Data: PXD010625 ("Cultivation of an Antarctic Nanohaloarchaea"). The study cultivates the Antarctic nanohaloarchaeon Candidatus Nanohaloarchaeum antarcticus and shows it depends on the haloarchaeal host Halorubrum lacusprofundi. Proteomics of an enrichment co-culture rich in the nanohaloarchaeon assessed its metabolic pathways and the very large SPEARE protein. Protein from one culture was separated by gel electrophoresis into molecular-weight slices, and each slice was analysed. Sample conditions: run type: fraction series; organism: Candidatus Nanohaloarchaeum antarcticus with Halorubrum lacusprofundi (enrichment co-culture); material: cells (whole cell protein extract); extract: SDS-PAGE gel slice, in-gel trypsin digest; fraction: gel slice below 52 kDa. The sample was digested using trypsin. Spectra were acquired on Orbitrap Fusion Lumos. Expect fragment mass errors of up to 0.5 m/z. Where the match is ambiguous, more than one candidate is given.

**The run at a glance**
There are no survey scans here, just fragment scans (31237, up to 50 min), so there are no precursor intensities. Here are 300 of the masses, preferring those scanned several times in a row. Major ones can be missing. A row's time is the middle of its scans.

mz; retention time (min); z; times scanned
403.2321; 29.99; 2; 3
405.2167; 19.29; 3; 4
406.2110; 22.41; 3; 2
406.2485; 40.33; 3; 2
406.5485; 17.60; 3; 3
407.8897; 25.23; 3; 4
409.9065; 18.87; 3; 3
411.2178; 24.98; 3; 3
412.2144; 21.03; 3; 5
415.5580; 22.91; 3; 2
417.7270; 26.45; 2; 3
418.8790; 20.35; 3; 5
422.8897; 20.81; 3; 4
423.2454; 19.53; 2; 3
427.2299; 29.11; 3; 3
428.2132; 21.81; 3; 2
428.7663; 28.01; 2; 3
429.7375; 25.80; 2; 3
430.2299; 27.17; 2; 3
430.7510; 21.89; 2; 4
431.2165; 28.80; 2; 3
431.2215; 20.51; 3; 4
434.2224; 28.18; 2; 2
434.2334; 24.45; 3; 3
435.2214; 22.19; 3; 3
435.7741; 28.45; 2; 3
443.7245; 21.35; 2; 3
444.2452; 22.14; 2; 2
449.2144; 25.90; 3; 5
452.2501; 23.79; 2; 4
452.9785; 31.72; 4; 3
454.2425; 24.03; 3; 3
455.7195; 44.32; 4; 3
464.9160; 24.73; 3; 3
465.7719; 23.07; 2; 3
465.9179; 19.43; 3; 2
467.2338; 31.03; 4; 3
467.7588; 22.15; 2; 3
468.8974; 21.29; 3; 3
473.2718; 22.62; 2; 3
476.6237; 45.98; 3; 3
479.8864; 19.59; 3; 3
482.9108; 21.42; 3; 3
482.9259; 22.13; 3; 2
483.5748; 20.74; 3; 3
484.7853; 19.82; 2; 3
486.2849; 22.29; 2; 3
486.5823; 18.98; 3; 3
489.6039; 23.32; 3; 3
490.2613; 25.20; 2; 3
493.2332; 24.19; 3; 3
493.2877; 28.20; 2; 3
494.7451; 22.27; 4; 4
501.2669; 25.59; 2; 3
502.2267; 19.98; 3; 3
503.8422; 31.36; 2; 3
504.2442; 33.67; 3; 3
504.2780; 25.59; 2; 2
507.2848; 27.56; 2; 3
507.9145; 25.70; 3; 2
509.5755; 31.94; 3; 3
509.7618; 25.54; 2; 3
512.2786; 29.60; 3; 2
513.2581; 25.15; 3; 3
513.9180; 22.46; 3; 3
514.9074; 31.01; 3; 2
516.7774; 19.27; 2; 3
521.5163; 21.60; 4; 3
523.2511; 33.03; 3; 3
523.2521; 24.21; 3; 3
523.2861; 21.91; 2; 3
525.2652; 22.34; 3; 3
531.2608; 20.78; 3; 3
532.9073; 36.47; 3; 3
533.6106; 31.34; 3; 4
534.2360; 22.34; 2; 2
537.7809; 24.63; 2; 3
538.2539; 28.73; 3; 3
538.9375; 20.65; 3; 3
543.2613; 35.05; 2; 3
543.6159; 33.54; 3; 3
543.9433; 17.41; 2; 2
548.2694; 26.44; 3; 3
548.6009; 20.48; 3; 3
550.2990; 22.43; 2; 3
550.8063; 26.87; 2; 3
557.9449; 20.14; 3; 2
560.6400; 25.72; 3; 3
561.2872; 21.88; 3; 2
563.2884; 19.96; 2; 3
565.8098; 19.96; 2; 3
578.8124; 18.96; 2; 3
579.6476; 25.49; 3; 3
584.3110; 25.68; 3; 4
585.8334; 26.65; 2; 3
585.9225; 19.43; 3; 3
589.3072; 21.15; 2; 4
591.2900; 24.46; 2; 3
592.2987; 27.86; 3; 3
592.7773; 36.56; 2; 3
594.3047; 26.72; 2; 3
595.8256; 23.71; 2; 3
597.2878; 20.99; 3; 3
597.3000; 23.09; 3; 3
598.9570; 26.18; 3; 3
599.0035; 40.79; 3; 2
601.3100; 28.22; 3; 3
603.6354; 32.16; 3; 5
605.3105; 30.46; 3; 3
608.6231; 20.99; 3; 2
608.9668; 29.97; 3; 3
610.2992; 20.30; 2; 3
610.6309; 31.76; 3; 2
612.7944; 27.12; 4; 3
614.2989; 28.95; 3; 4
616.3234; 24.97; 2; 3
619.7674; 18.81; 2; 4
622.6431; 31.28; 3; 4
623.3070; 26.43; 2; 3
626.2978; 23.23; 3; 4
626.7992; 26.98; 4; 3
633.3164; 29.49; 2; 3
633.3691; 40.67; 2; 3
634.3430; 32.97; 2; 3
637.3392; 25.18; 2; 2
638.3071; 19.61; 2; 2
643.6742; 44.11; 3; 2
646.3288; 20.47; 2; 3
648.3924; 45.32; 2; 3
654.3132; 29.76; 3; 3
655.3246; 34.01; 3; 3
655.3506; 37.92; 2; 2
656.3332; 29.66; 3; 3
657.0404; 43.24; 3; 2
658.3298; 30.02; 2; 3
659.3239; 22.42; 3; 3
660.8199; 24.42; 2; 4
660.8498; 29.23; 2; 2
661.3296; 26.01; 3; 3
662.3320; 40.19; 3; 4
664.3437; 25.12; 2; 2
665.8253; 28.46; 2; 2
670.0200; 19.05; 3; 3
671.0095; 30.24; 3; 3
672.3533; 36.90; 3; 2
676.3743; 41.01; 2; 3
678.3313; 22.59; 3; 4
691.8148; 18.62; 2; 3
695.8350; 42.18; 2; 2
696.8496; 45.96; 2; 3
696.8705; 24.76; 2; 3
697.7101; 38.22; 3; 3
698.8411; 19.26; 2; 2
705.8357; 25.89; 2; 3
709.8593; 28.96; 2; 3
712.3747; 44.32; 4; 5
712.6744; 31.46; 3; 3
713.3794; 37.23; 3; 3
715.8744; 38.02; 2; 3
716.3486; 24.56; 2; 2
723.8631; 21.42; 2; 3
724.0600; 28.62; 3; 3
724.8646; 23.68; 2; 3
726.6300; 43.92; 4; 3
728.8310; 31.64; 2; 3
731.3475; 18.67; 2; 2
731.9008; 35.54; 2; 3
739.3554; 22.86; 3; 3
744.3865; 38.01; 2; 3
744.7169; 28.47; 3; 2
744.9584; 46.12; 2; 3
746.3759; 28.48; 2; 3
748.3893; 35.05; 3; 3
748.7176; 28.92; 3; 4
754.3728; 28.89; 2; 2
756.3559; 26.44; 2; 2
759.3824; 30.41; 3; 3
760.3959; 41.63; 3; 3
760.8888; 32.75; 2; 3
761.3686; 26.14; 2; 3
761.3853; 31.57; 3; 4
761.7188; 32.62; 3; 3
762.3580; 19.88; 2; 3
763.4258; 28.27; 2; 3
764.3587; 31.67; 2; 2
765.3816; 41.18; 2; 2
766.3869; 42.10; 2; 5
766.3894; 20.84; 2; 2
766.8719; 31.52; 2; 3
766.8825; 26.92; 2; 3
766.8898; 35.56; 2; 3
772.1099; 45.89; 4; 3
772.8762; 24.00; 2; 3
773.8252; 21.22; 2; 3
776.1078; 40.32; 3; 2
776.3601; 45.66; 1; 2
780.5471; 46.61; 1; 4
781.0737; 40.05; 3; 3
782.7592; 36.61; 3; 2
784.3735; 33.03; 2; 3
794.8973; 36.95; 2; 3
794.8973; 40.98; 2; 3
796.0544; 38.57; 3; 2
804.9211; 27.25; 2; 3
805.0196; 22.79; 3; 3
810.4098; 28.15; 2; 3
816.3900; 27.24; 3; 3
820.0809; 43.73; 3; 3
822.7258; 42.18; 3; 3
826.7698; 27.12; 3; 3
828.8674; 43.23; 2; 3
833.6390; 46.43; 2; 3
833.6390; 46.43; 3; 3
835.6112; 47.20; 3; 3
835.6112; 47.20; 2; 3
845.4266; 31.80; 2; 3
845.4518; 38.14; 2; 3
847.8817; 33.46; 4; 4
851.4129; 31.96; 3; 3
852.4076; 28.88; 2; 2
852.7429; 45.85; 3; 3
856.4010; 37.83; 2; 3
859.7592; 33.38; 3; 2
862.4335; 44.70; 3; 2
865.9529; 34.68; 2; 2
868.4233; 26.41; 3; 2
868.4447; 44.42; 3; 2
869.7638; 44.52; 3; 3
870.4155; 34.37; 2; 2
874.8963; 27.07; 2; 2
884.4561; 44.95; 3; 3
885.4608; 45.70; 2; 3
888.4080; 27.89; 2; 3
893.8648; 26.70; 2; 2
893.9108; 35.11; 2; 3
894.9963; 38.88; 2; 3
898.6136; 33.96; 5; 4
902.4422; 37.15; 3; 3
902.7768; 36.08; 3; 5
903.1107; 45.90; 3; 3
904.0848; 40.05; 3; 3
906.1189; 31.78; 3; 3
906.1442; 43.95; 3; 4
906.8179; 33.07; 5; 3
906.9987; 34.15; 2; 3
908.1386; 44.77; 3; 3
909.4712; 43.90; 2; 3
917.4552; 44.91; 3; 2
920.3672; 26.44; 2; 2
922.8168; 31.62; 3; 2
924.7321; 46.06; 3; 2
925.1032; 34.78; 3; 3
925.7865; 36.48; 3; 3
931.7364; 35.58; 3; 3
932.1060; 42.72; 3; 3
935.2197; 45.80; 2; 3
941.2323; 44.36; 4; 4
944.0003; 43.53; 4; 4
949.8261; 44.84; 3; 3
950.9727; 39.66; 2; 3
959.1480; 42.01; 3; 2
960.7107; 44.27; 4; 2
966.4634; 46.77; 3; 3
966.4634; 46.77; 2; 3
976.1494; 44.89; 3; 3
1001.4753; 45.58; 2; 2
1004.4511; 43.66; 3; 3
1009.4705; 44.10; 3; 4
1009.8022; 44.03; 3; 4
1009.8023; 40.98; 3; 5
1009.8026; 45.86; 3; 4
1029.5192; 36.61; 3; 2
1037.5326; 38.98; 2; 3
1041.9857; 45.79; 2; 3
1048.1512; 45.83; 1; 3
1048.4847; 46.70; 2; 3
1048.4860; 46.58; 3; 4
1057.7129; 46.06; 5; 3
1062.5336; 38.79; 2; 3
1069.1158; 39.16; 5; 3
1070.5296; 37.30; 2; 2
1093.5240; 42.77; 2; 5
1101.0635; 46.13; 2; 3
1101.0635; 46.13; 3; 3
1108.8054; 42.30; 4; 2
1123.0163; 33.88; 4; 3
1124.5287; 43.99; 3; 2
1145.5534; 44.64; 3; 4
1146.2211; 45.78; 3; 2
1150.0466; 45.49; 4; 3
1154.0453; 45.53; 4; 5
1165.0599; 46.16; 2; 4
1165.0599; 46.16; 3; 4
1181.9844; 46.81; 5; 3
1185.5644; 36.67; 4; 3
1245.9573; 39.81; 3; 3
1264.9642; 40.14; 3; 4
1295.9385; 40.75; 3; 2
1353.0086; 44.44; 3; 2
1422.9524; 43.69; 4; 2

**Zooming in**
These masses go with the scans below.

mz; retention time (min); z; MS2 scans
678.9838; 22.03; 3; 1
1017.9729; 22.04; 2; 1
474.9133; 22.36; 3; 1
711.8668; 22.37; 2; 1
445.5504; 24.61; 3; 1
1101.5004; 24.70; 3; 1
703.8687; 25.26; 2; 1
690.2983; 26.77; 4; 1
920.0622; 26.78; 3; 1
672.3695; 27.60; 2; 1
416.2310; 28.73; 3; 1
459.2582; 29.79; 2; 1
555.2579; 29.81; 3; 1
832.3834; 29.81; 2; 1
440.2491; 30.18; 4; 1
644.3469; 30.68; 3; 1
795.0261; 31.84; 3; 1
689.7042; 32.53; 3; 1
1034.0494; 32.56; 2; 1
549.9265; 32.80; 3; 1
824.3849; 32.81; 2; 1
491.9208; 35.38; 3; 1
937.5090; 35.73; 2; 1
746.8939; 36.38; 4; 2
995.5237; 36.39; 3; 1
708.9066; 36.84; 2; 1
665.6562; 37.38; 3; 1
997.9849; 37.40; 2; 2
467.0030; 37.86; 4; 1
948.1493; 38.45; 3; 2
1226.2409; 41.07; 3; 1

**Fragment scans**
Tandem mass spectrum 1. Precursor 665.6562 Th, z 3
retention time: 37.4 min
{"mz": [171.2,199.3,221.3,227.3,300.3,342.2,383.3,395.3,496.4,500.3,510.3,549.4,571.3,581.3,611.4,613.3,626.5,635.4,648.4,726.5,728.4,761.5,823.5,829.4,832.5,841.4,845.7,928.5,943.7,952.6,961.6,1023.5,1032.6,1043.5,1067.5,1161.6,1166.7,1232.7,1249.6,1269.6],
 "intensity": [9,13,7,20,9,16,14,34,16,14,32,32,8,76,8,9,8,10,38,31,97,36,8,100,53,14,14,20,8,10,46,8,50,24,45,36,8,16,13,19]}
Assignment: ILLGVDDPEDVTFADYGR, 90%
Peak labels:
m/z 829.4: y7
m/z 728.4: y6
m/z 581.3: y5
m/z 1067.5: b10
m/z 395.3: y3
m/z 510.3: y4
m/z 726.5: b7
m/z 1043.5: y9
m/z 227.3: b2
m/z 928.5: y8
m/z 1269.6: y11
m/z 496.4: b5
m/z 1249.6: b12-H2O
m/z 199.3: a2
m/z 952.6: b9
m/z 635.4: y11 2+
m/z 1166.7: b11
m/z 611.4: b6
m/z 626.5: y11-H2O 2+
m/z 823.5: b8

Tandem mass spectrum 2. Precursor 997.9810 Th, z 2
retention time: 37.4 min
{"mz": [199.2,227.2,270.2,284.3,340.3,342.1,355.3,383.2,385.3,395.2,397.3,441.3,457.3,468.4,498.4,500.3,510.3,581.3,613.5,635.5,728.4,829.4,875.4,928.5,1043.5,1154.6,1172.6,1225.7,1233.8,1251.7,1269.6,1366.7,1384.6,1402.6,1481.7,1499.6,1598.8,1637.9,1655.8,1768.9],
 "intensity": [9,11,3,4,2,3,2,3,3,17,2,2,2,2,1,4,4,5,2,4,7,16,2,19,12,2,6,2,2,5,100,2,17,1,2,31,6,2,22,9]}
The same neutral mass as scan 1, at another charge and at about the same time. Recurring here: scan 1's y4, y5, y6, y7, y8, y9, y11 and y11 2+.
Assignment: ILLGVDDPEDVTFADYGR, 90%
Peak labels:
m/z 1269.6: y11
m/z 1499.6: y13
m/z 1655.8: y15
m/z 928.5: y8
m/z 395.2: y3
m/z 1384.6: y12
m/z 829.4: y7
m/z 1043.5: y9
m/z 227.2: b2
m/z 199.2: a2
m/z 1768.9: y16
m/z 728.4: y6
m/z 1172.6: y10
m/z 1598.8: y14
m/z 581.3: y5
m/z 1251.7: y11-H2O
m/z 510.3: y4
m/z 635.5: y11 2+
m/z 340.3: b3
m/z 397.3: b4
m/z 1366.7: y12-H2O
m/z 468.4: a5
m/z 1154.6: y10-H2O
m/z 1481.7: y13-H2O

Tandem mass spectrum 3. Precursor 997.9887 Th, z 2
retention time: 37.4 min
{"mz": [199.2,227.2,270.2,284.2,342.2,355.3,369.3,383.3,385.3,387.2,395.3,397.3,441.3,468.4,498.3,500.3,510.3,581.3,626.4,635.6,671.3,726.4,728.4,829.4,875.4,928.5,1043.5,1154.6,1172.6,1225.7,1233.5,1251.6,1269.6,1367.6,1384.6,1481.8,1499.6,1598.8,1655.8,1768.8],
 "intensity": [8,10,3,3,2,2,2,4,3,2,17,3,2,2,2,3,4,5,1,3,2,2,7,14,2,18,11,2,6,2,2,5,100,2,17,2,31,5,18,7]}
Same precursor as scan 2 and at about the same time. Shared peaks include scan 2's y10, y11, y11 2+, y12, y13, y14, y15 and y16.
Assignment: ILLGVDDPEDVTFADYGR, 99%
Peak labels:
m/z 1269.6: y11
m/z 1499.6: y13
m/z 928.5: y8
m/z 1655.8: y15
m/z 395.3: y3
m/z 1384.6: y12
m/z 829.4: y7
m/z 1043.5: y9
m/z 227.2: b2
m/z 199.2: a2
m/z 1768.8: y16
m/z 728.4: y6
m/z 1172.6: y10
m/z 1598.8: y14
m/z 581.3: y5
m/z 1251.6: y11-H2O
m/z 510.3: y4
m/z 635.6: y11 2+
m/z 397.3: b4
m/z 1481.8: y13-H2O
m/z 1367.6: y12-NH3
m/z 1154.6: y10-H2O
m/z 468.4: a5
m/z 369.3: a4
m/z 726.4: b7

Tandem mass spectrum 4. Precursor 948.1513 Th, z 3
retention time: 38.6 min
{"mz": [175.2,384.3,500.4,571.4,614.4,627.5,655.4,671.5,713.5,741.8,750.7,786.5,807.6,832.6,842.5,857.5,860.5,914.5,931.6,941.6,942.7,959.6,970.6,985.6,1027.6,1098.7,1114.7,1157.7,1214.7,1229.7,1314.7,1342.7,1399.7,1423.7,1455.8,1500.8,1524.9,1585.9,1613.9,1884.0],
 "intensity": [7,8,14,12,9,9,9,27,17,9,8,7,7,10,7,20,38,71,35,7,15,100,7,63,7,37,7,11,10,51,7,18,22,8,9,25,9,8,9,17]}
Assignment: ERGIDAAFVPTGQTGIMIAGWGNPIDR, 99%
Peak labels:
m/z 959.6: b9
m/z 914.5: y8
m/z 985.6: y9
m/z 1229.7: y11
m/z 860.5: b8
m/z 1098.7: y10
m/z 931.6: a9
m/z 671.5: y6
m/z 1500.8: b15 or y14
m/z 1399.7: y13
m/z 857.5: y7
m/z 1342.7: y12 or b13
m/z 713.5: b7 or b14-H2O 2+
m/z 1884.0: y18
m/z 942.7: y18 2+
m/z 500.4: y4
m/z 571.4: b5
m/z 1157.7: b11
m/z 832.6: a8
m/z 1214.7: b12
m/z 1613.9: b16
m/z 614.4: y5
m/z 741.8: b15-H2O 2+ or y14-H2O 2+
m/z 941.6: b9-H2O
m/z 175.2: y1
m/z 807.6: b16 2+
m/z 1314.7: a13
m/z 842.5: b8-H2O

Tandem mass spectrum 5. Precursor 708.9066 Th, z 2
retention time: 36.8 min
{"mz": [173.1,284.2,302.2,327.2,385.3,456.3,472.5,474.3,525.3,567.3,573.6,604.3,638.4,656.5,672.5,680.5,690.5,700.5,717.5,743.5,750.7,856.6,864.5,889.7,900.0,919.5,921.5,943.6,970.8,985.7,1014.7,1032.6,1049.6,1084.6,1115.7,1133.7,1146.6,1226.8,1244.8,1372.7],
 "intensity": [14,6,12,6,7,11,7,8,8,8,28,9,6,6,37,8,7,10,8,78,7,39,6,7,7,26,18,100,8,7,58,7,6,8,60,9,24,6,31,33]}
Assignment: TAETASLAVTLLAR, 99%
Peak labels:
m/z 943.6: y9
m/z 743.5: y7
m/z 1115.7: y11
m/z 1014.7: y10
m/z 856.6: y8
m/z 672.5: y6
m/z 1244.8: y12
m/z 573.6: y5
m/z 173.1: b2
m/z 302.2: b3
m/z 456.3: b5-H2O
m/z 717.5: a8
m/z 474.3: b5
m/z 385.3: b4-H2O
m/z 284.2: b3-H2O
m/z 1226.8: y12-H2O

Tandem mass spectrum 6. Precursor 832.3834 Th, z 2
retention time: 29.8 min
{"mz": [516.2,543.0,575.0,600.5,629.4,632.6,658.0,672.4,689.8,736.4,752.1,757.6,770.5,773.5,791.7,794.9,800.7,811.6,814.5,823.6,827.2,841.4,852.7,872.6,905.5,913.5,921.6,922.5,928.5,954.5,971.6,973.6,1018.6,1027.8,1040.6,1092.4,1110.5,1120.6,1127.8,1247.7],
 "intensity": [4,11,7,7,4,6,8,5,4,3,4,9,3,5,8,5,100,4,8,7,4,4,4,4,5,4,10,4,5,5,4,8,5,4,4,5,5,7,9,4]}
Assignment: GLDDDILADEM[Oxidation]ERR, 90%
Peak labels:
m/z 575.0: y9 2+
m/z 928.5: b9
m/z 905.5: y7-NH3
m/z 516.2: b5
m/z 689.8: y11 2+
m/z 629.4: b6
m/z 736.4: y5

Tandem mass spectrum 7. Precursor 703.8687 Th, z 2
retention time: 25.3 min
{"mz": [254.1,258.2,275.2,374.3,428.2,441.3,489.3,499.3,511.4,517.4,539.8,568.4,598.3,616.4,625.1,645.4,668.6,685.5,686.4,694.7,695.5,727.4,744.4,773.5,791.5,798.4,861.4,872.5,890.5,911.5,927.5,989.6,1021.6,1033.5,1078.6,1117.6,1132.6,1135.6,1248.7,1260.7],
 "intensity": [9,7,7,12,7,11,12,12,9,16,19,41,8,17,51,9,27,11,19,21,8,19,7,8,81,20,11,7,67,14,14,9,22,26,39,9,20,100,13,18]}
Assignment: ASLGGMVSSKDVQK, 99%
Peak labels:
m/z 1135.6: y11
m/z 791.5: y7
m/z 890.5: y8
m/z 625.1: y12 2+
m/z 568.4: y11 2+
m/z 1078.6: y10
m/z 668.6: y13 2+
m/z 1033.5: b11
m/z 1021.6: y9
m/z 694.7: precursor-H2O 2+
m/z 1132.6: b12
m/z 539.8: y10 2+
m/z 686.4: y6-H2O
m/z 1260.7: b13
m/z 616.4: b7
m/z 517.4: b6
m/z 1248.7: y12
m/z 489.3: y4
m/z 374.3: y3
m/z 499.3: b6-H2O
m/z 254.1: b3-H2O
m/z 511.4: y9 2+
m/z 1117.6: y11-H2O
m/z 598.3: b7-H2O
m/z 773.5: y7-H2O
m/z 872.5: y8-H2O
m/z 258.2: y2-NH3
m/z 275.2: y2

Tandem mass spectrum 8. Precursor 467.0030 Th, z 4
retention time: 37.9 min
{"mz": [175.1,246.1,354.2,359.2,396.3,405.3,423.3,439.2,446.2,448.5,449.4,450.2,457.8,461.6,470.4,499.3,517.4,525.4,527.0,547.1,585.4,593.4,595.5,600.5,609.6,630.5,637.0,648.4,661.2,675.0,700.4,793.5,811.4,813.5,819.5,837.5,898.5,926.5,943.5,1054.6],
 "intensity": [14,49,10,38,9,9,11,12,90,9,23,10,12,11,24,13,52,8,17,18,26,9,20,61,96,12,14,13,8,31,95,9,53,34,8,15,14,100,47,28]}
Assignment: VRVDDDLLKYMASIAR, 99%
Peak labels:
m/z 926.5: b8
m/z 609.6: b10 2+
m/z 700.4: b6
m/z 446.2: y4
m/z 600.5: b10-H2O 2+
m/z 811.4: y7
m/z 517.4: y5
m/z 246.1: y2
m/z 359.2: y3
m/z 813.5: b7
m/z 675.0: b11 2+
m/z 1054.6: b9
m/z 585.4: b5
m/z 470.4: y8 2+ or b4
m/z 527.0: y9 2+
m/z 175.1: y1
m/z 648.4: y6
m/z 499.3: y5-H2O
m/z 793.5: y7-H2O

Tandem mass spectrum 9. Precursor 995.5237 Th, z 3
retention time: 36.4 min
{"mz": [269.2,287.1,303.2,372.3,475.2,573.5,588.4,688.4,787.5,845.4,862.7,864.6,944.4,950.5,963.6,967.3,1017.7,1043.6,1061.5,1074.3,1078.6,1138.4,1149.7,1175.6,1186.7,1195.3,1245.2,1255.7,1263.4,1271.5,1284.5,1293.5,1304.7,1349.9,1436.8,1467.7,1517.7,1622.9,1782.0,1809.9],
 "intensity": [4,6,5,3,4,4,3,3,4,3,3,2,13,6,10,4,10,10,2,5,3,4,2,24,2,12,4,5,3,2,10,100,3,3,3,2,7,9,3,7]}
Assignment: GGTAIPVNQITAAAEVARDADVPVHLDGAR, 90%
Peak labels:
m/z 1293.5: y25 2+
m/z 1195.3: y23 2+
m/z 1017.7: y20 2+
m/z 1284.5: b26 2+ or y25-H2O 2+
m/z 963.6: y9
m/z 287.1: b4
m/z 1074.3: y21 2+
m/z 303.2: y3
m/z 269.2: b4-H2O
m/z 1138.4: y22 2+
m/z 967.3: y19 2+
m/z 1349.9: y26 2+
m/z 1078.6: y10
m/z 862.7: y25 3+
m/z 372.3: a5
m/z 1149.7: y11
m/z 864.6: y8

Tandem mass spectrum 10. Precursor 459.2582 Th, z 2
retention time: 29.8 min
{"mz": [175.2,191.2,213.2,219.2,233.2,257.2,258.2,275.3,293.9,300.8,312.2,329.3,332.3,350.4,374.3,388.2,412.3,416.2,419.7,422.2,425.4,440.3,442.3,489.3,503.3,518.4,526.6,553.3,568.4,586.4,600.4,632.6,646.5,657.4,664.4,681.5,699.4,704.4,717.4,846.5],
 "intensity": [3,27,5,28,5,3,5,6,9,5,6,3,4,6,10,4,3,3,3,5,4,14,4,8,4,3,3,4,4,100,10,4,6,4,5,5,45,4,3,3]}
Assignment: AFLPDVQK, 99%
Peak labels:
m/z 586.4: y5
m/z 699.4: y6
m/z 219.2: b2
m/z 191.2: a2
m/z 374.3: y3
m/z 293.9: y5 2+
m/z 489.3: y4
m/z 275.3: y2
m/z 350.4: y6 2+
m/z 681.5: y6-H2O
m/z 258.2: y2-NH3
m/z 568.4: y5-H2O
m/z 332.3: b3
m/z 257.2: y2-H2O
m/z 846.5: y7

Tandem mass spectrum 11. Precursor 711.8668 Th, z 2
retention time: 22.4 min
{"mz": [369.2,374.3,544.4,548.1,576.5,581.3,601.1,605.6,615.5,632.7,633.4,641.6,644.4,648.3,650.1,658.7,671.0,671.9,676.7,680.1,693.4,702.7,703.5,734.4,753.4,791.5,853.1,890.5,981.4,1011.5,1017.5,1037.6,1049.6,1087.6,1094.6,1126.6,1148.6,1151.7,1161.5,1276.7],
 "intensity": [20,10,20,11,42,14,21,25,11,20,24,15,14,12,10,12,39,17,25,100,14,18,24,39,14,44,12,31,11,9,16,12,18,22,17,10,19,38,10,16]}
Against scan 7, the neutral mass is about 16.00 Da heavier. The peaks in common include scan 7's y3, y7 and y8. Moved by the same mass: that scan's b11 to 1049.6, b12 to 1148.6, b13 to 1276.7, y9 to 1037.6, y10 to 1094.6.
Assignment: ASLGGM[Oxidation]VSSKDVQK, 99%
Peak labels:
m/z 791.5: y7
m/z 576.5: y11 2+
m/z 1151.7: y11
m/z 890.5: y8
m/z 676.7: y13 2+
m/z 369.2: b5-NH3
m/z 1148.6: b12
m/z 1049.6: b11
m/z 702.7: precursor-H2O 2+
m/z 1094.6: y10
m/z 1276.7: b13
m/z 1037.6: y9
m/z 548.1: y10 2+
m/z 374.3: y3

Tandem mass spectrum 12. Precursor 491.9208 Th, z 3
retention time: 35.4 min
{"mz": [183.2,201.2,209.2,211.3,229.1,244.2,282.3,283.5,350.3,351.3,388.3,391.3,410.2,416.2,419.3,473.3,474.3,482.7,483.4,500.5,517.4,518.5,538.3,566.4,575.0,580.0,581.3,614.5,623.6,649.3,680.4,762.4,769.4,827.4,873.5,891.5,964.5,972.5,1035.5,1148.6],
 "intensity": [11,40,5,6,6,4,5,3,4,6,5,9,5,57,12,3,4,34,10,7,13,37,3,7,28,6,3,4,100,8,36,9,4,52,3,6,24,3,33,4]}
Assignment: DIPIAHFYENVR, 99%
Peak labels:
m/z 623.6: y10 2+
m/z 416.2: y10 3+
m/z 827.4: y6
m/z 201.2: a2
m/z 518.5: y8 2+
m/z 680.4: y5
m/z 482.7: y7 2+
m/z 1035.5: y8
m/z 575.0: y9 2+
m/z 964.5: y7
m/z 517.4: y4
m/z 229.1: b2
m/z 388.3: y3
m/z 1148.6: y9
m/z 614.5: y10-H2O 2+

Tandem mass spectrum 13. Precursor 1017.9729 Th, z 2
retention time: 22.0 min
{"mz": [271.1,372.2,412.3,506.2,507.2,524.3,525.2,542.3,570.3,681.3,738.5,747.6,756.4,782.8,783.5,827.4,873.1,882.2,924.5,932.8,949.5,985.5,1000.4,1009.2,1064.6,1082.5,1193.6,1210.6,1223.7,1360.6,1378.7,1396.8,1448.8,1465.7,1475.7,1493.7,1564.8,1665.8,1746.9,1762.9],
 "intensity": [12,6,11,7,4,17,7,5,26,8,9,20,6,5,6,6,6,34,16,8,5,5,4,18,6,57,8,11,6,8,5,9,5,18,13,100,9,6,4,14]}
Assignment: GNTPTAPGEKPGTAGEPTTHD, 99%
Peak labels:
m/z 1493.7: y15
m/z 1082.5: y11
m/z 882.2: y18 2+
m/z 570.3: y5
m/z 747.6: y15 2+
m/z 1009.2: precursor-H2O 2+
m/z 1465.7: b16
m/z 524.3: b6-H2O
m/z 1762.9: y18
m/z 1475.7: y15-H2O
m/z 271.1: y2
m/z 1210.6: y12
m/z 738.5: y15-H2O 2+
m/z 1564.8: y16
m/z 1396.8: y14
m/z 681.3: y6-H2O
m/z 1193.6: y12-NH3
m/z 372.2: y3
m/z 1665.8: y17
m/z 1064.6: y11-H2O
m/z 827.4: y8
m/z 873.1: y18-H2O 2+
m/z 756.4: y7
m/z 782.8: y16 2+
m/z 1378.7: y14-H2O
m/z 985.5: y10
m/z 542.3: b6
m/z 1448.8: b16-NH3
m/z 1746.9: b19-H2O

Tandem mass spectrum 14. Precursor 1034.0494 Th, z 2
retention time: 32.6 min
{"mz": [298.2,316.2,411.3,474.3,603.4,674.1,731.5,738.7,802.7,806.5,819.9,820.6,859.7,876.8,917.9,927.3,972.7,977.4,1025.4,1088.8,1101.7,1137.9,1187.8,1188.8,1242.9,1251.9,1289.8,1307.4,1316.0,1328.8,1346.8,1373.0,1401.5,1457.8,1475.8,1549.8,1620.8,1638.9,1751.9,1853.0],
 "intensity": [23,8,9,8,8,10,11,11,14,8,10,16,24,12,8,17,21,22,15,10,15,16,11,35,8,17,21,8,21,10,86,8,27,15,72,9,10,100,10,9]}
Assignment: ITTIYEGTSEIQKEVISR, 99%
Peak labels:
m/z 1638.9: y14
m/z 1346.8: y12
m/z 1475.8: y13
m/z 1188.8: y10
m/z 859.7: y7
m/z 298.2: b3-H2O
m/z 1289.8: y11
m/z 972.7: y8
m/z 927.3: y16 2+
m/z 1025.4: precursor-H2O 2+
m/z 1101.7: y9
m/z 1457.8: y13-H2O
m/z 876.8: y15 2+
m/z 738.7: y13 2+
m/z 731.5: y6
m/z 1620.8: y14-H2O
m/z 1751.9: y15
m/z 1328.8: y12-H2O
m/z 819.9: y14 2+
m/z 674.1: y12 2+
m/z 1853.0: y16
m/z 411.3: b4-H2O
m/z 603.4: y5
m/z 474.3: y4
m/z 917.9: y16-H2O 2+
m/z 316.2: b3

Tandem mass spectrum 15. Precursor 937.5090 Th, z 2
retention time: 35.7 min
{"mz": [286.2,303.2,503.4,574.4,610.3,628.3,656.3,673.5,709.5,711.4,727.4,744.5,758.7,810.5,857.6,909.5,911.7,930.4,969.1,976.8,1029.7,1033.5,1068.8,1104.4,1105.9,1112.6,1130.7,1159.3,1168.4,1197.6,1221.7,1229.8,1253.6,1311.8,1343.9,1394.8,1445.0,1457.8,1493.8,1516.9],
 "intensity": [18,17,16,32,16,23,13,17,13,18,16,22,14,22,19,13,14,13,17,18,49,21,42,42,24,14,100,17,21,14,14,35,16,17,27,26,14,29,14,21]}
Assignment: IATMNNVTGDLAVATVVGK, 99%
Peak labels:
m/z 1130.7: y12
m/z 1029.7: y11
m/z 1229.8: y13
m/z 574.4: y6
m/z 1457.8: y15
m/z 1343.9: y14
m/z 628.3: b6-NH3
m/z 744.5: y8
m/z 857.6: y9
m/z 286.2: b3
m/z 673.5: y7
m/z 303.2: y3
m/z 503.4: y5
m/z 727.4: b7-NH3
m/z 1112.6: b11-H2O or y12-H2O

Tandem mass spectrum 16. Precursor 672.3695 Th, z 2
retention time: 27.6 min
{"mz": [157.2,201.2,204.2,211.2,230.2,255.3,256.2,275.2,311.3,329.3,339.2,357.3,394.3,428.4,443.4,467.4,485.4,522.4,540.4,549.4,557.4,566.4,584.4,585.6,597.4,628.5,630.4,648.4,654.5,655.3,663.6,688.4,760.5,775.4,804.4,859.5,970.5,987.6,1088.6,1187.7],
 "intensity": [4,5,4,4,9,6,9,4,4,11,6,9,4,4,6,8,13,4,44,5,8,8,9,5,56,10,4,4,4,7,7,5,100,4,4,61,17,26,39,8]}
Assignment: GVVTQVYGPPAAGK, 99%
Peak labels:
m/z 760.5: y8
m/z 859.5: y9
m/z 597.4: y7
m/z 540.4: y6
m/z 1088.6: y11
m/z 987.6: y10
m/z 970.5: y10-NH3
m/z 485.4: b5
m/z 329.3: a4 or y4-NH3
m/z 584.4: b6
m/z 256.2: b3
m/z 357.3: b4
m/z 467.4: b5-H2O
m/z 1187.7: y12
m/z 566.4: b6-H2O
m/z 663.6: precursor-H2O 2+
m/z 339.2: b4-H2O
m/z 443.4: y5
m/z 585.6: b6 M+1
m/z 522.4: y6-H2O
m/z 275.2: y3
m/z 204.2: y2
m/z 157.2: b2
m/z 804.4: b8

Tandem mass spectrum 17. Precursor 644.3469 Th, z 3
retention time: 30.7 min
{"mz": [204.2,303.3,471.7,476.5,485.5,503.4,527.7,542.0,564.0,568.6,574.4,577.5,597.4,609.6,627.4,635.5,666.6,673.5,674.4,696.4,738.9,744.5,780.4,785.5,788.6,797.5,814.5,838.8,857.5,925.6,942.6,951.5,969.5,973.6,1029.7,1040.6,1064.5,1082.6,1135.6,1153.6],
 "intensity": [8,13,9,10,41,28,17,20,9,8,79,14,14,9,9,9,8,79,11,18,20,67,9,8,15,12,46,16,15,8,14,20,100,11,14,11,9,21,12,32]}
Assignment: [Carbamidomethyl]-IATMNNVTGDLAVATVVGK, 20%; IATM[Carbamidomethyl]NNVTGDLAVATVVGK, 10%; IATMNNVTGD[Carbamidomethyl]LAVATVVGK, 5%
Peak labels for the first candidate:
m/z 673.5: y7
m/z 574.4: y6
m/z 744.5: y8
m/z 503.4: y5
m/z 857.5: y9
m/z 1029.7: y11
m/z 303.3: y3
m/z 674.4: y7 M+1
m/z 204.2: y2

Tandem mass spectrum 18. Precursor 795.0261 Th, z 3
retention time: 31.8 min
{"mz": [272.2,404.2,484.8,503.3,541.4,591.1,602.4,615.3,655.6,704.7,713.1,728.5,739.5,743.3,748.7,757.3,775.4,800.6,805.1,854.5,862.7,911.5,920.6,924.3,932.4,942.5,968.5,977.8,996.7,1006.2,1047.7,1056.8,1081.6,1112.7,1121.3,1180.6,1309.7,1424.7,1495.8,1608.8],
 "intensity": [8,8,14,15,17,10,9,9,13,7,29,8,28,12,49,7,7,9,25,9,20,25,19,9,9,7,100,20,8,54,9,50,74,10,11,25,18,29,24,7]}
Assignment: AAETGDDDLADEVIGGDHVVNDR, 99%
Peak labels:
m/z 968.5: y9
m/z 1081.6: y10
m/z 1006.2: y19 2+
m/z 1056.8: y20 2+
m/z 748.7: y14 2+
m/z 713.1: y13 2+
m/z 1424.7: y13
m/z 739.5: y6
m/z 1180.6: y11
m/z 805.1: y15 2+
m/z 911.5: y8
m/z 1495.8: y14
m/z 977.8: y18 2+
m/z 862.7: y16 2+
m/z 1309.7: y12
m/z 541.4: y10 2+
m/z 503.3: y4
m/z 484.8: y9 2+
m/z 655.6: y12 2+
m/z 1121.3: y21 2+
m/z 591.1: y11 2+
m/z 932.4: b19-H2O 2+ or b19-NH3 2+
m/z 1047.7: b21 2+ or y20-H2O 2+
m/z 854.5: y7
m/z 602.4: y5 or b12 2+
m/z 404.2: y3
m/z 272.2: b3
m/z 704.7: y20 3+
m/z 775.4: b8
m/z 757.3: b8-H2O
m/z 1608.8: y15
m/z 942.5: b10-NH3

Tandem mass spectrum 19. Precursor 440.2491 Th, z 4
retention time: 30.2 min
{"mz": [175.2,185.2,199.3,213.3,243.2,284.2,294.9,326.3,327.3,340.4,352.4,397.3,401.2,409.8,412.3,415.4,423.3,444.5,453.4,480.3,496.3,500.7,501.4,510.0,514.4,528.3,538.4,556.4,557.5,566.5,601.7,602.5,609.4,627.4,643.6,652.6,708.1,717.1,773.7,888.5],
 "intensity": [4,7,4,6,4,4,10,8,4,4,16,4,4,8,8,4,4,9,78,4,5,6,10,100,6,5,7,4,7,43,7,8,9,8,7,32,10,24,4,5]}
Assignment: VIIETALLSDDEKRR, 99%
Peak labels:
m/z 510.0: y8 2+
m/z 453.4: y7 2+
m/z 566.5: y9 2+
m/z 652.6: y11 2+
m/z 717.1: y12 2+
m/z 352.4: y5 2+
m/z 708.1: y12-H2O 2+
m/z 294.9: y4 2+
m/z 444.5: y7-H2O 2+
m/z 609.4: b6-H2O
m/z 326.3: b3
m/z 409.8: y6 2+
m/z 627.4: b6
m/z 538.4: b5-H2O
m/z 185.2: a2
m/z 213.3: b2
m/z 888.5: y7-NH3
m/z 773.7: y13 2+
m/z 175.2: y1
m/z 556.4: b5

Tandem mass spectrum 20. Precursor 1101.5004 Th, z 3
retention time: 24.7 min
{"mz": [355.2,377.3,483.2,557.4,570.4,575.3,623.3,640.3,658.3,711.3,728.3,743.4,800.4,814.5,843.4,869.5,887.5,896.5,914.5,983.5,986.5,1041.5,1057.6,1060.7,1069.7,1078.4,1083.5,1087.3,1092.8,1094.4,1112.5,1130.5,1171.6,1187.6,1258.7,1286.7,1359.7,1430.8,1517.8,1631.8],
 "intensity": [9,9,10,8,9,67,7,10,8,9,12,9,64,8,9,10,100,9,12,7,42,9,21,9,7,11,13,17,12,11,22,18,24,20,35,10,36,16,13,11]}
Assignment: DASESPAADQSAPASASQNSATSNAVSPQPTTEK, 90%
Peak labels:
m/z 887.5: y8
m/z 575.3: y5
m/z 800.4: y7
m/z 986.5: y9
m/z 1359.7: y13
m/z 1258.7: y12
m/z 1171.6: y11
m/z 1112.5: b12-H2O
m/z 1057.6: y10
m/z 1130.5: b12
m/z 1087.3: y22 2+
m/z 1430.8: y14
m/z 1517.8: y15
m/z 1631.8: y16
m/z 869.5: y8-H2O
m/z 640.3: b7-H2O
m/z 711.3: b8-H2O
m/z 377.3: y3
m/z 1041.5: b11-H2O
m/z 557.4: y5-H2O
m/z 658.3: b7

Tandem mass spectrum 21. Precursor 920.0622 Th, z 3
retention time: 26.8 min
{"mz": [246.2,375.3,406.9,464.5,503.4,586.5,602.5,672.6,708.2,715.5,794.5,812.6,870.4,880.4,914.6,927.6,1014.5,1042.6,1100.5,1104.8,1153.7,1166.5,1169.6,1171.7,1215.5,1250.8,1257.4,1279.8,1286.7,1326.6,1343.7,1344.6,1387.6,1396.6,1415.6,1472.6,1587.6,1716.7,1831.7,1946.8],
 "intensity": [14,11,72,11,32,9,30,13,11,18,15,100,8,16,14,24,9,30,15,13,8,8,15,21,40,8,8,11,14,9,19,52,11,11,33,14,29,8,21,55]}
Assignment: GGSGYEYRDDDEAGDEDDPLVKEAR, 99%
Peak labels:
m/z 812.6: y7
m/z 406.9: y7 2+
m/z 1946.8: b18
m/z 1344.6: b12
m/z 1215.5: b11
m/z 1415.6: b13
m/z 503.4: y4
m/z 1042.6: y9
m/z 602.5: y5
m/z 1587.6: b15
m/z 927.6: y8
m/z 1831.7: b17
m/z 1171.7: y10
m/z 1343.7: y12
m/z 715.5: y6
m/z 1100.5: b10
m/z 794.5: b15 2+ or y7-H2O
m/z 1286.7: y11
m/z 1472.6: b14
m/z 246.2: y2
m/z 672.6: y12 2+
m/z 1104.8: y19 2+
m/z 1387.6: a13
m/z 708.2: y13 2+ or b13 2+
m/z 375.3: y3
m/z 464.5: y8 2+
m/z 1326.6: b12-H2O
m/z 586.5: y10 2+
m/z 1153.7: y10-H2O
m/z 1716.7: b16
m/z 1250.8: y21 2+
m/z 870.4: b8
m/z 1257.4: b23 2+

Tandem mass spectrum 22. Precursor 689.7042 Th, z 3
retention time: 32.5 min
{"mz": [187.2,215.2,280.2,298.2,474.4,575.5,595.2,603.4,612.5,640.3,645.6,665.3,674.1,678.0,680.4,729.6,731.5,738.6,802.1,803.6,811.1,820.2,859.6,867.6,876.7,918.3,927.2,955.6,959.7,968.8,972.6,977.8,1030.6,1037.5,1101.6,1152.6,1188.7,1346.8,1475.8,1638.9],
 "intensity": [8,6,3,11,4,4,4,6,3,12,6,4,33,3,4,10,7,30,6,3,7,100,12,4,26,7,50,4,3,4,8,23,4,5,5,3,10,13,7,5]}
Same neutral mass as scan 14, at another charge and at about the same time. Recurring here: scan 14's y12, y12 2+, y13, y13 2+, y14, y14 2+, y15 2+ and y16 2+.
Assignment: ITTIYEGTSEIQKEVISR, 99%
Peak labels:
m/z 820.2: y14 2+
m/z 927.2: y16 2+
m/z 674.1: y12 2+
m/z 738.6: y13 2+
m/z 876.7: y15 2+
m/z 977.8: y17 2+
m/z 1346.8: y12
m/z 859.6: y7
m/z 298.2: b3-H2O
m/z 1188.7: y10
m/z 729.6: y13-H2O 2+
m/z 187.2: a2
m/z 972.6: y8
m/z 811.1: y14-H2O 2+
m/z 731.5: y6
m/z 1475.8: y13
m/z 215.2: b2
m/z 645.6: y11 2+
m/z 603.4: y5
m/z 1101.6: y9
m/z 1638.9: y14
m/z 968.8: y17-H2O 2+
m/z 595.2: y10 2+
m/z 867.6: y15-H2O 2+
m/z 474.4: y4
m/z 955.6: y8-NH3

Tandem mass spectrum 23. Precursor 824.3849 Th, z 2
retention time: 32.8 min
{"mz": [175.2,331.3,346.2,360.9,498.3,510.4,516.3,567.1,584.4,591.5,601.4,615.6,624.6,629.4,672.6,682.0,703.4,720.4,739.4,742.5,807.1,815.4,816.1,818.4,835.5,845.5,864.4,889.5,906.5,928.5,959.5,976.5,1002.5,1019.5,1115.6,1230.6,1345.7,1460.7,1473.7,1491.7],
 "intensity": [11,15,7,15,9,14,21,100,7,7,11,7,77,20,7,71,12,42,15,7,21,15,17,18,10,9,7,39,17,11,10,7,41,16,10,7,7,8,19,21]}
Relative to scan 6, the neutral mass is about 16.00 Da lighter. The peaks in common include scan 6's b5, b6 and b9. Moved by the same mass, divided by the ion's charge: scan 6's y5 to 720.4, y9 2+ to 567.1, y11 2+ to 682.0.
Assignment: GLDDDILADEMERR, 99%
Peak labels:
m/z 567.1: y9 2+
m/z 624.6: y10 2+
m/z 682.0: y11 2+
m/z 720.4: y5
m/z 1002.5: y8-NH3
m/z 889.5: y7-NH3
m/z 516.3: b5
m/z 629.4: b6
m/z 1473.7: b13
m/z 818.4: y6-NH3
m/z 906.5: y7
m/z 1019.5: y8
m/z 815.4: precursor-H2O 2+
m/z 331.3: y2
m/z 739.4: y12 2+
m/z 510.4: y8 2+
m/z 703.4: y5-NH3
m/z 175.2: y1
m/z 928.5: b9
m/z 601.4: a6
m/z 835.5: y6
m/z 1115.6: y9-NH3
m/z 498.3: b5-H2O
m/z 1460.7: y12-NH3
m/z 591.5: y4
m/z 742.5: b7
m/z 1230.6: y10-NH3
m/z 1345.7: y11-NH3
m/z 615.6: y10-H2O 2+

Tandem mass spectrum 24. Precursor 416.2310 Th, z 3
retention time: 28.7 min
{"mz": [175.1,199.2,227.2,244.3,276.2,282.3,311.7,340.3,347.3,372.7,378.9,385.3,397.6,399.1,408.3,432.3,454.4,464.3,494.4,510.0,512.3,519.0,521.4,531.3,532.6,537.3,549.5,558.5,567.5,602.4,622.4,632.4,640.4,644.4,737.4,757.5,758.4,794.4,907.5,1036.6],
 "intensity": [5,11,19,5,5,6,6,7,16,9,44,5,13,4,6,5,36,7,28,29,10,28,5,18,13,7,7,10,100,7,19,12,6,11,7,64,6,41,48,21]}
Assignment: IPELGDKFATR, 99%
Peak labels:
m/z 567.5: y10 2+
m/z 907.5: y8
m/z 378.9: y10 3+
m/z 794.4: y7
m/z 454.4: y8 2+
m/z 510.0: y9-H2O 2+
m/z 494.4: y4
m/z 519.0: y9 2+
m/z 1036.6: y9
m/z 622.4: y5
m/z 227.2: b4 2+
m/z 347.3: y3
m/z 397.6: y7 2+
m/z 558.5: y10-H2O 2+
m/z 737.4: y6
m/z 340.3: b3
m/z 311.7: y5 2+
m/z 175.1: y1
m/z 276.2: y2

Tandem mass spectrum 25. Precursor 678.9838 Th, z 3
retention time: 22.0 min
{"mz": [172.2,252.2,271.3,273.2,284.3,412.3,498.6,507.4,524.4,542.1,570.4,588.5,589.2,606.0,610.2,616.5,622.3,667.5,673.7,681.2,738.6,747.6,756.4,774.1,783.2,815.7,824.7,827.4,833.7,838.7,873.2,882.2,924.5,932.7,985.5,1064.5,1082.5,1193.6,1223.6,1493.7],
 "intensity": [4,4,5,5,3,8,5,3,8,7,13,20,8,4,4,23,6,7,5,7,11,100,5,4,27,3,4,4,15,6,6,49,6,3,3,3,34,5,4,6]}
The same neutral mass as scan 13, at another charge and at about the same time. Shared peaks include scan 13's y7, y8, y10, y11, y15, y15 2+, y16 2+ and y18 2+.
Assignment: GNTPTAPGEKPGTAGEPTTHD, 99%
Peak labels:
m/z 747.6: y15 2+
m/z 882.2: y18 2+
m/z 1082.5: y11
m/z 783.2: y16 2+
m/z 616.5: y19-H2O 3+ or y19-NH3 3+
m/z 588.5: y18 3+
m/z 833.7: y17 2+
m/z 570.4: y5
m/z 738.6: y15-H2O 2+ or y7-H2O
m/z 524.4: b6-H2O
m/z 542.1: y11 2+
m/z 681.2: y6-H2O
m/z 1493.7: y15
m/z 873.2: y18-H2O 2+
m/z 756.4: y7
m/z 271.3: y2
m/z 273.2: b3
m/z 1193.6: y12-NH3
m/z 827.4: y8
m/z 172.2: b2
m/z 606.0: y12 2+
m/z 932.7: y19 2+
m/z 985.5: y10
m/z 1064.5: y11-H2O

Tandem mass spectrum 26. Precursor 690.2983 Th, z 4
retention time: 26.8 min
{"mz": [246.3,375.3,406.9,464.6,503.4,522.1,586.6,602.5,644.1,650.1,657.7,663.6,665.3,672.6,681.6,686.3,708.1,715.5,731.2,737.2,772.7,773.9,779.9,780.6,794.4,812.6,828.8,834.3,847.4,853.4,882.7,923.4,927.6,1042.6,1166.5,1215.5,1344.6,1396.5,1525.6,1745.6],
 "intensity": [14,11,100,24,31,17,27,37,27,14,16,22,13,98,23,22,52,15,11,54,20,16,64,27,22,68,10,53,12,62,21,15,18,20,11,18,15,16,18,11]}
Same neutral mass as scan 21, in a different charge state and at about the same time. Shared peaks include that scan's y5, y6, y7, y7 2+, y8, y8 2+, y9 and y12 2+.
Assignment: GGSGYEYRDDDEAGDEDDPLVKEAR, 99%
Peak labels:
m/z 406.9: y7 2+
m/z 672.6: y12 2+
m/z 812.6: y7
m/z 779.9: y20 3+
m/z 853.4: y22 3+ or b8-NH3
m/z 737.2: b14 2+ or y19 3+
m/z 834.3: y21 3+
m/z 708.1: y13 2+
m/z 602.5: y5
m/z 503.4: y4
m/z 644.1: y11 2+
m/z 464.6: y8 2+
m/z 794.4: b15 2+
m/z 772.7: y14 2+
m/z 1042.6: y9
m/z 927.6: y8
m/z 1215.5: b11
m/z 522.1: y9 2+
m/z 1344.6: b12
m/z 715.5: y6
m/z 246.3: y2
m/z 847.4: y22-H2O 3+ or y22-NH3 3+
m/z 375.3: y3

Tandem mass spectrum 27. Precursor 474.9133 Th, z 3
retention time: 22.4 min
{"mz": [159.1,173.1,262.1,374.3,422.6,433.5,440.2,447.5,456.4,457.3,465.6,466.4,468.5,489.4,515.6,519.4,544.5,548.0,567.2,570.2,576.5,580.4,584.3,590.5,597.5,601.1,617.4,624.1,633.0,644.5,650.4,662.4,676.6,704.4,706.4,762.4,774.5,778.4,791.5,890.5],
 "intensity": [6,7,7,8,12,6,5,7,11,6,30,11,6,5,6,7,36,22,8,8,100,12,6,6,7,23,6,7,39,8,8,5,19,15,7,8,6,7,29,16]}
The same neutral mass as scan 11, in a different charge state and at about the same time. The peaks in common include scan 11's y3, y7, y8, y10 2+, y11 2+ and y13 2+.
Assignment: ASLGGM[Oxidation]VSSKDVQK, 99%
Peak labels:
m/z 576.5: y11 2+
m/z 633.0: y12 2+
m/z 791.5: y7
m/z 548.0: y10 2+
m/z 676.6: y13 2+
m/z 890.5: y8
m/z 704.4: y6
m/z 422.6: y12 3+
m/z 374.3: y3
m/z 519.4: y9 2+
m/z 159.1: b2
m/z 617.4: y5
m/z 774.5: y7-NH3
m/z 489.4: y4

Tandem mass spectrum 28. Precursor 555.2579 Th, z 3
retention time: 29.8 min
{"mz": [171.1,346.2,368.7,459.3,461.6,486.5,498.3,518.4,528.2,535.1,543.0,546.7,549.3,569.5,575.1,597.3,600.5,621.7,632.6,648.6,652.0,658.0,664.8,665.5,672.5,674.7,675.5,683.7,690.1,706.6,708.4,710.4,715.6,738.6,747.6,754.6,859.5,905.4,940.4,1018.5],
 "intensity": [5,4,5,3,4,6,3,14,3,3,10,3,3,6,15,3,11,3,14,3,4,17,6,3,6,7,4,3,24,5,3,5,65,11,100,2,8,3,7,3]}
Against scan 23, the neutral mass is about 16.00 Da heavier. Shifted by that mass, divided by the ion's charge: that scan's y8 2+ to 518.4, y9 2+ to 575.1, y10 2+ to 632.6, y11 2+ to 690.1, y12 2+ to 747.6.
Assignment: GLDDDILADEM[Oxidation]ERR, 99%
Peak labels:
m/z 747.6: y12 2+
m/z 690.1: y11 2+
m/z 575.1: y9 2+
m/z 632.6: y10 2+
m/z 518.4: y8 2+
m/z 738.6: y12-H2O 2+
m/z 171.1: b2
m/z 368.7: y5 2+
m/z 461.6: y7 2+
m/z 905.4: y7-NH3
m/z 1018.5: y8-NH3

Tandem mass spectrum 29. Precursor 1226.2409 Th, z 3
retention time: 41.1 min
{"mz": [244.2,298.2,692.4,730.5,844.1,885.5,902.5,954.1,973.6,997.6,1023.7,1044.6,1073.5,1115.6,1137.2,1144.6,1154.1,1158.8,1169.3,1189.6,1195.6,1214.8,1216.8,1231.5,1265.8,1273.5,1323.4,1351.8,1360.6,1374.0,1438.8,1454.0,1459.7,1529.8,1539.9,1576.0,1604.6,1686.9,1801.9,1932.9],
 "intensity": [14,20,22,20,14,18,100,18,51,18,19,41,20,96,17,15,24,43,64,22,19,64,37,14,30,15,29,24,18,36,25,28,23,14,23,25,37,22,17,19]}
Assignment: TAPAEGPFC[Carbamidomethyl]TDVDGNVLMDFTSHVAAAPLGYNNPK, 99%
Peak labels:
m/z 902.5: y8
m/z 1115.6: y11
m/z 1169.3: y33 3+
m/z 1214.8: y12
m/z 973.6: y9
m/z 1158.8: y22 2+
m/z 1044.6: y10
m/z 1604.6: y30 2+
m/z 1374.0: y26 2+
m/z 1265.8: y24 2+
m/z 1323.4: y25 2+
m/z 1454.0: y27 2+
m/z 1576.0: y29 2+
m/z 1438.8: y14
m/z 1351.8: y13
m/z 1539.9: y15
m/z 692.4: y6
m/z 1686.9: y16
m/z 1073.5: y20 2+
m/z 1932.9: y18
m/z 1023.7: y19 2+
m/z 885.5: y8-NH3
m/z 1801.9: y17
m/z 844.1: y16 2+ or y24 3+
m/z 244.2: y2

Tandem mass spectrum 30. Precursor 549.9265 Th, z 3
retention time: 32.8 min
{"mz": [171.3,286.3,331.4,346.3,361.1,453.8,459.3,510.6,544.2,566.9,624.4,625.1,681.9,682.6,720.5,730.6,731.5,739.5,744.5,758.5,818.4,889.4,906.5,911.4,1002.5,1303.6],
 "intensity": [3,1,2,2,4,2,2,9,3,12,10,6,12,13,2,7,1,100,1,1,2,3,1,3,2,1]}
Same neutral mass as scan 23, at another charge and at about the same time. Recurring here: that scan's y2, y5, y7, y8 2+, y9 2+, y10 2+, y11 2+ and y12 2+.
Assignment: GLDDDILADEMERR, 99%
Peak labels:
m/z 739.5: y12 2+
m/z 566.9: y9 2+
m/z 681.9: y11 2+
m/z 624.4: y10 2+
m/z 510.6: y8 2+
m/z 730.6: y12-H2O 2+
m/z 361.1: y5 2+
m/z 889.4: y7-NH3
m/z 171.3: b2
m/z 544.2: precursor-H2O 3+
m/z 453.8: y7 2+
m/z 720.5: y5
m/z 1002.5: y8-NH3
m/z 331.4: y2
m/z 906.5: y7
m/z 286.3: b3

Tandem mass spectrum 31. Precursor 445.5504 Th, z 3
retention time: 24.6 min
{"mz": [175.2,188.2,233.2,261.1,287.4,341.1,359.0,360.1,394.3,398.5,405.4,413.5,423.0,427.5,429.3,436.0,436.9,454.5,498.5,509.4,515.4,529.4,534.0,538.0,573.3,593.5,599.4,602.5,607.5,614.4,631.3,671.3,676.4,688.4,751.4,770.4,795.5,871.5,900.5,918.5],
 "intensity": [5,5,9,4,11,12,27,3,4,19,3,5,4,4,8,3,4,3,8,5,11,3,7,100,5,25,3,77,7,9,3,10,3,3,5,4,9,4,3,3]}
Assignment: MEGETVDELRR, 99%
Peak labels:
m/z 538.0: y9 2+
m/z 602.5: y10 2+
m/z 359.0: y9 3+
m/z 593.5: y10-H2O 2+
m/z 287.4: y4 2+
m/z 671.3: y5-NH3
m/z 233.2: a2
m/z 509.4: y8 2+
m/z 573.3: y4
m/z 175.2: y1
m/z 871.5: y7-NH3
m/z 261.1: b2
m/z 394.3: y6 2+
m/z 770.4: y6-NH3
m/z 688.4: y5

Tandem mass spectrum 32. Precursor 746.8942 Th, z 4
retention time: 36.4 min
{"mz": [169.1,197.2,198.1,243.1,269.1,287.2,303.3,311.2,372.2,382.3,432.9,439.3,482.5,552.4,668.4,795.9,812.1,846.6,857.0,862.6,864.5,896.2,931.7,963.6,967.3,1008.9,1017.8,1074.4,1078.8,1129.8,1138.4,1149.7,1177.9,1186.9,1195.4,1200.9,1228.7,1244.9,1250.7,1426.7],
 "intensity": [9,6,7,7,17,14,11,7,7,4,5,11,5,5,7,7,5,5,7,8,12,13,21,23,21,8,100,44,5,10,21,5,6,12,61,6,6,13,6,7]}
Same neutral mass as scan 9, at another charge and at about the same time. Recurring here: that scan's y10, y11, y19 2+, y20 2+, y21 2+, y22 2+, y23 2+ and y25 3+.
Assignment: GGTAIPVNQITAAAEVARDADVPVHLDGAR, 99%
Peak labels:
m/z 1017.8: y20 2+
m/z 1195.4: y23 2+
m/z 1074.4: y21 2+
m/z 963.6: y9
m/z 1138.4: y22 2+
m/z 967.3: y19 2+
m/z 931.7: y18 2+
m/z 269.1: b4-H2O
m/z 287.2: b4
m/z 1244.9: y24 2+
m/z 896.2: y17 2+
m/z 864.5: y8
m/z 1186.9: y23-NH3 2+
m/z 303.3: y3
m/z 862.6: y25 3+
m/z 795.9: y15 2+
m/z 1426.7: y28-H2O 2+
m/z 668.4: y6
m/z 198.1: b3-H2O
m/z 372.2: a5
m/z 432.9: y8 2+
m/z 846.6: y8-H2O
m/z 482.5: y9 2+
m/z 1078.8: y10
m/z 1149.7: y11
m/z 382.3: b5-H2O

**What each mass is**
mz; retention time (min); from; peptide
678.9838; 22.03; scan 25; GNTPTAPGEKPGTAGEPTTHD
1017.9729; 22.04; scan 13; GNTPTAPGEKPGTAGEPTTHD
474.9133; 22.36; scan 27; ASLGGM[Oxidation]VSSKDVQK
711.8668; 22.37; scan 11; ASLGGM[Oxidation]VSSKDVQK
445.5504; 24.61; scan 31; MEGETVDELRR
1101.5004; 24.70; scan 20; DASESPAADQSAPASASQNSATSNAVSPQPTTEK
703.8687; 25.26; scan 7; ASLGGMVSSKDVQK
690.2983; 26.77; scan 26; GGSGYEYRDDDEAGDEDDPLVKEAR
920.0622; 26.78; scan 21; GGSGYEYRDDDEAGDEDDPLVKEAR
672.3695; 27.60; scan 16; GVVTQVYGPPAAGK
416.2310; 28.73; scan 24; IPELGDKFATR
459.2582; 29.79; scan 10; AFLPDVQK
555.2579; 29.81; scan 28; GLDDDILADEM[Oxidation]ERR
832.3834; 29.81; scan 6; GLDDDILADEM[Oxidation]ERR
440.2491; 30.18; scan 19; VIIETALLSDDEKRR
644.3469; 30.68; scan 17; [Carbamidomethyl]-IATMNNVTGDLAVATVVGK (only a guess)
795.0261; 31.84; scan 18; AAETGDDDLADEVIGGDHVVNDR
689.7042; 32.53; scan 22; ITTIYEGTSEIQKEVISR
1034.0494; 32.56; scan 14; ITTIYEGTSEIQKEVISR
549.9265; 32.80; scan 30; GLDDDILADEMERR
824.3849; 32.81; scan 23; GLDDDILADEMERR
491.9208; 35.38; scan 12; DIPIAHFYENVR
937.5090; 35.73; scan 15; IATMNNVTGDLAVATVVGK
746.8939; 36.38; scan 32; GGTAIPVNQITAAAEVARDADVPVHLDGAR
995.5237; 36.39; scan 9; GGTAIPVNQITAAAEVARDADVPVHLDGAR
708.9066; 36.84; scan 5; TAETASLAVTLLAR
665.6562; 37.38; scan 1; ILLGVDDPEDVTFADYGR
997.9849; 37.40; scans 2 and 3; ILLGVDDPEDVTFADYGR
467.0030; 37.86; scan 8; VRVDDDLLKYMASIAR
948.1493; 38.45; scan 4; ERGIDAAFVPTGQTGIMIAGWGNPIDR
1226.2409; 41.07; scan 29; TAPAEGPFC[Carbamidomethyl]TDVDGNVLMDFTSHVAAAPLGYNNPK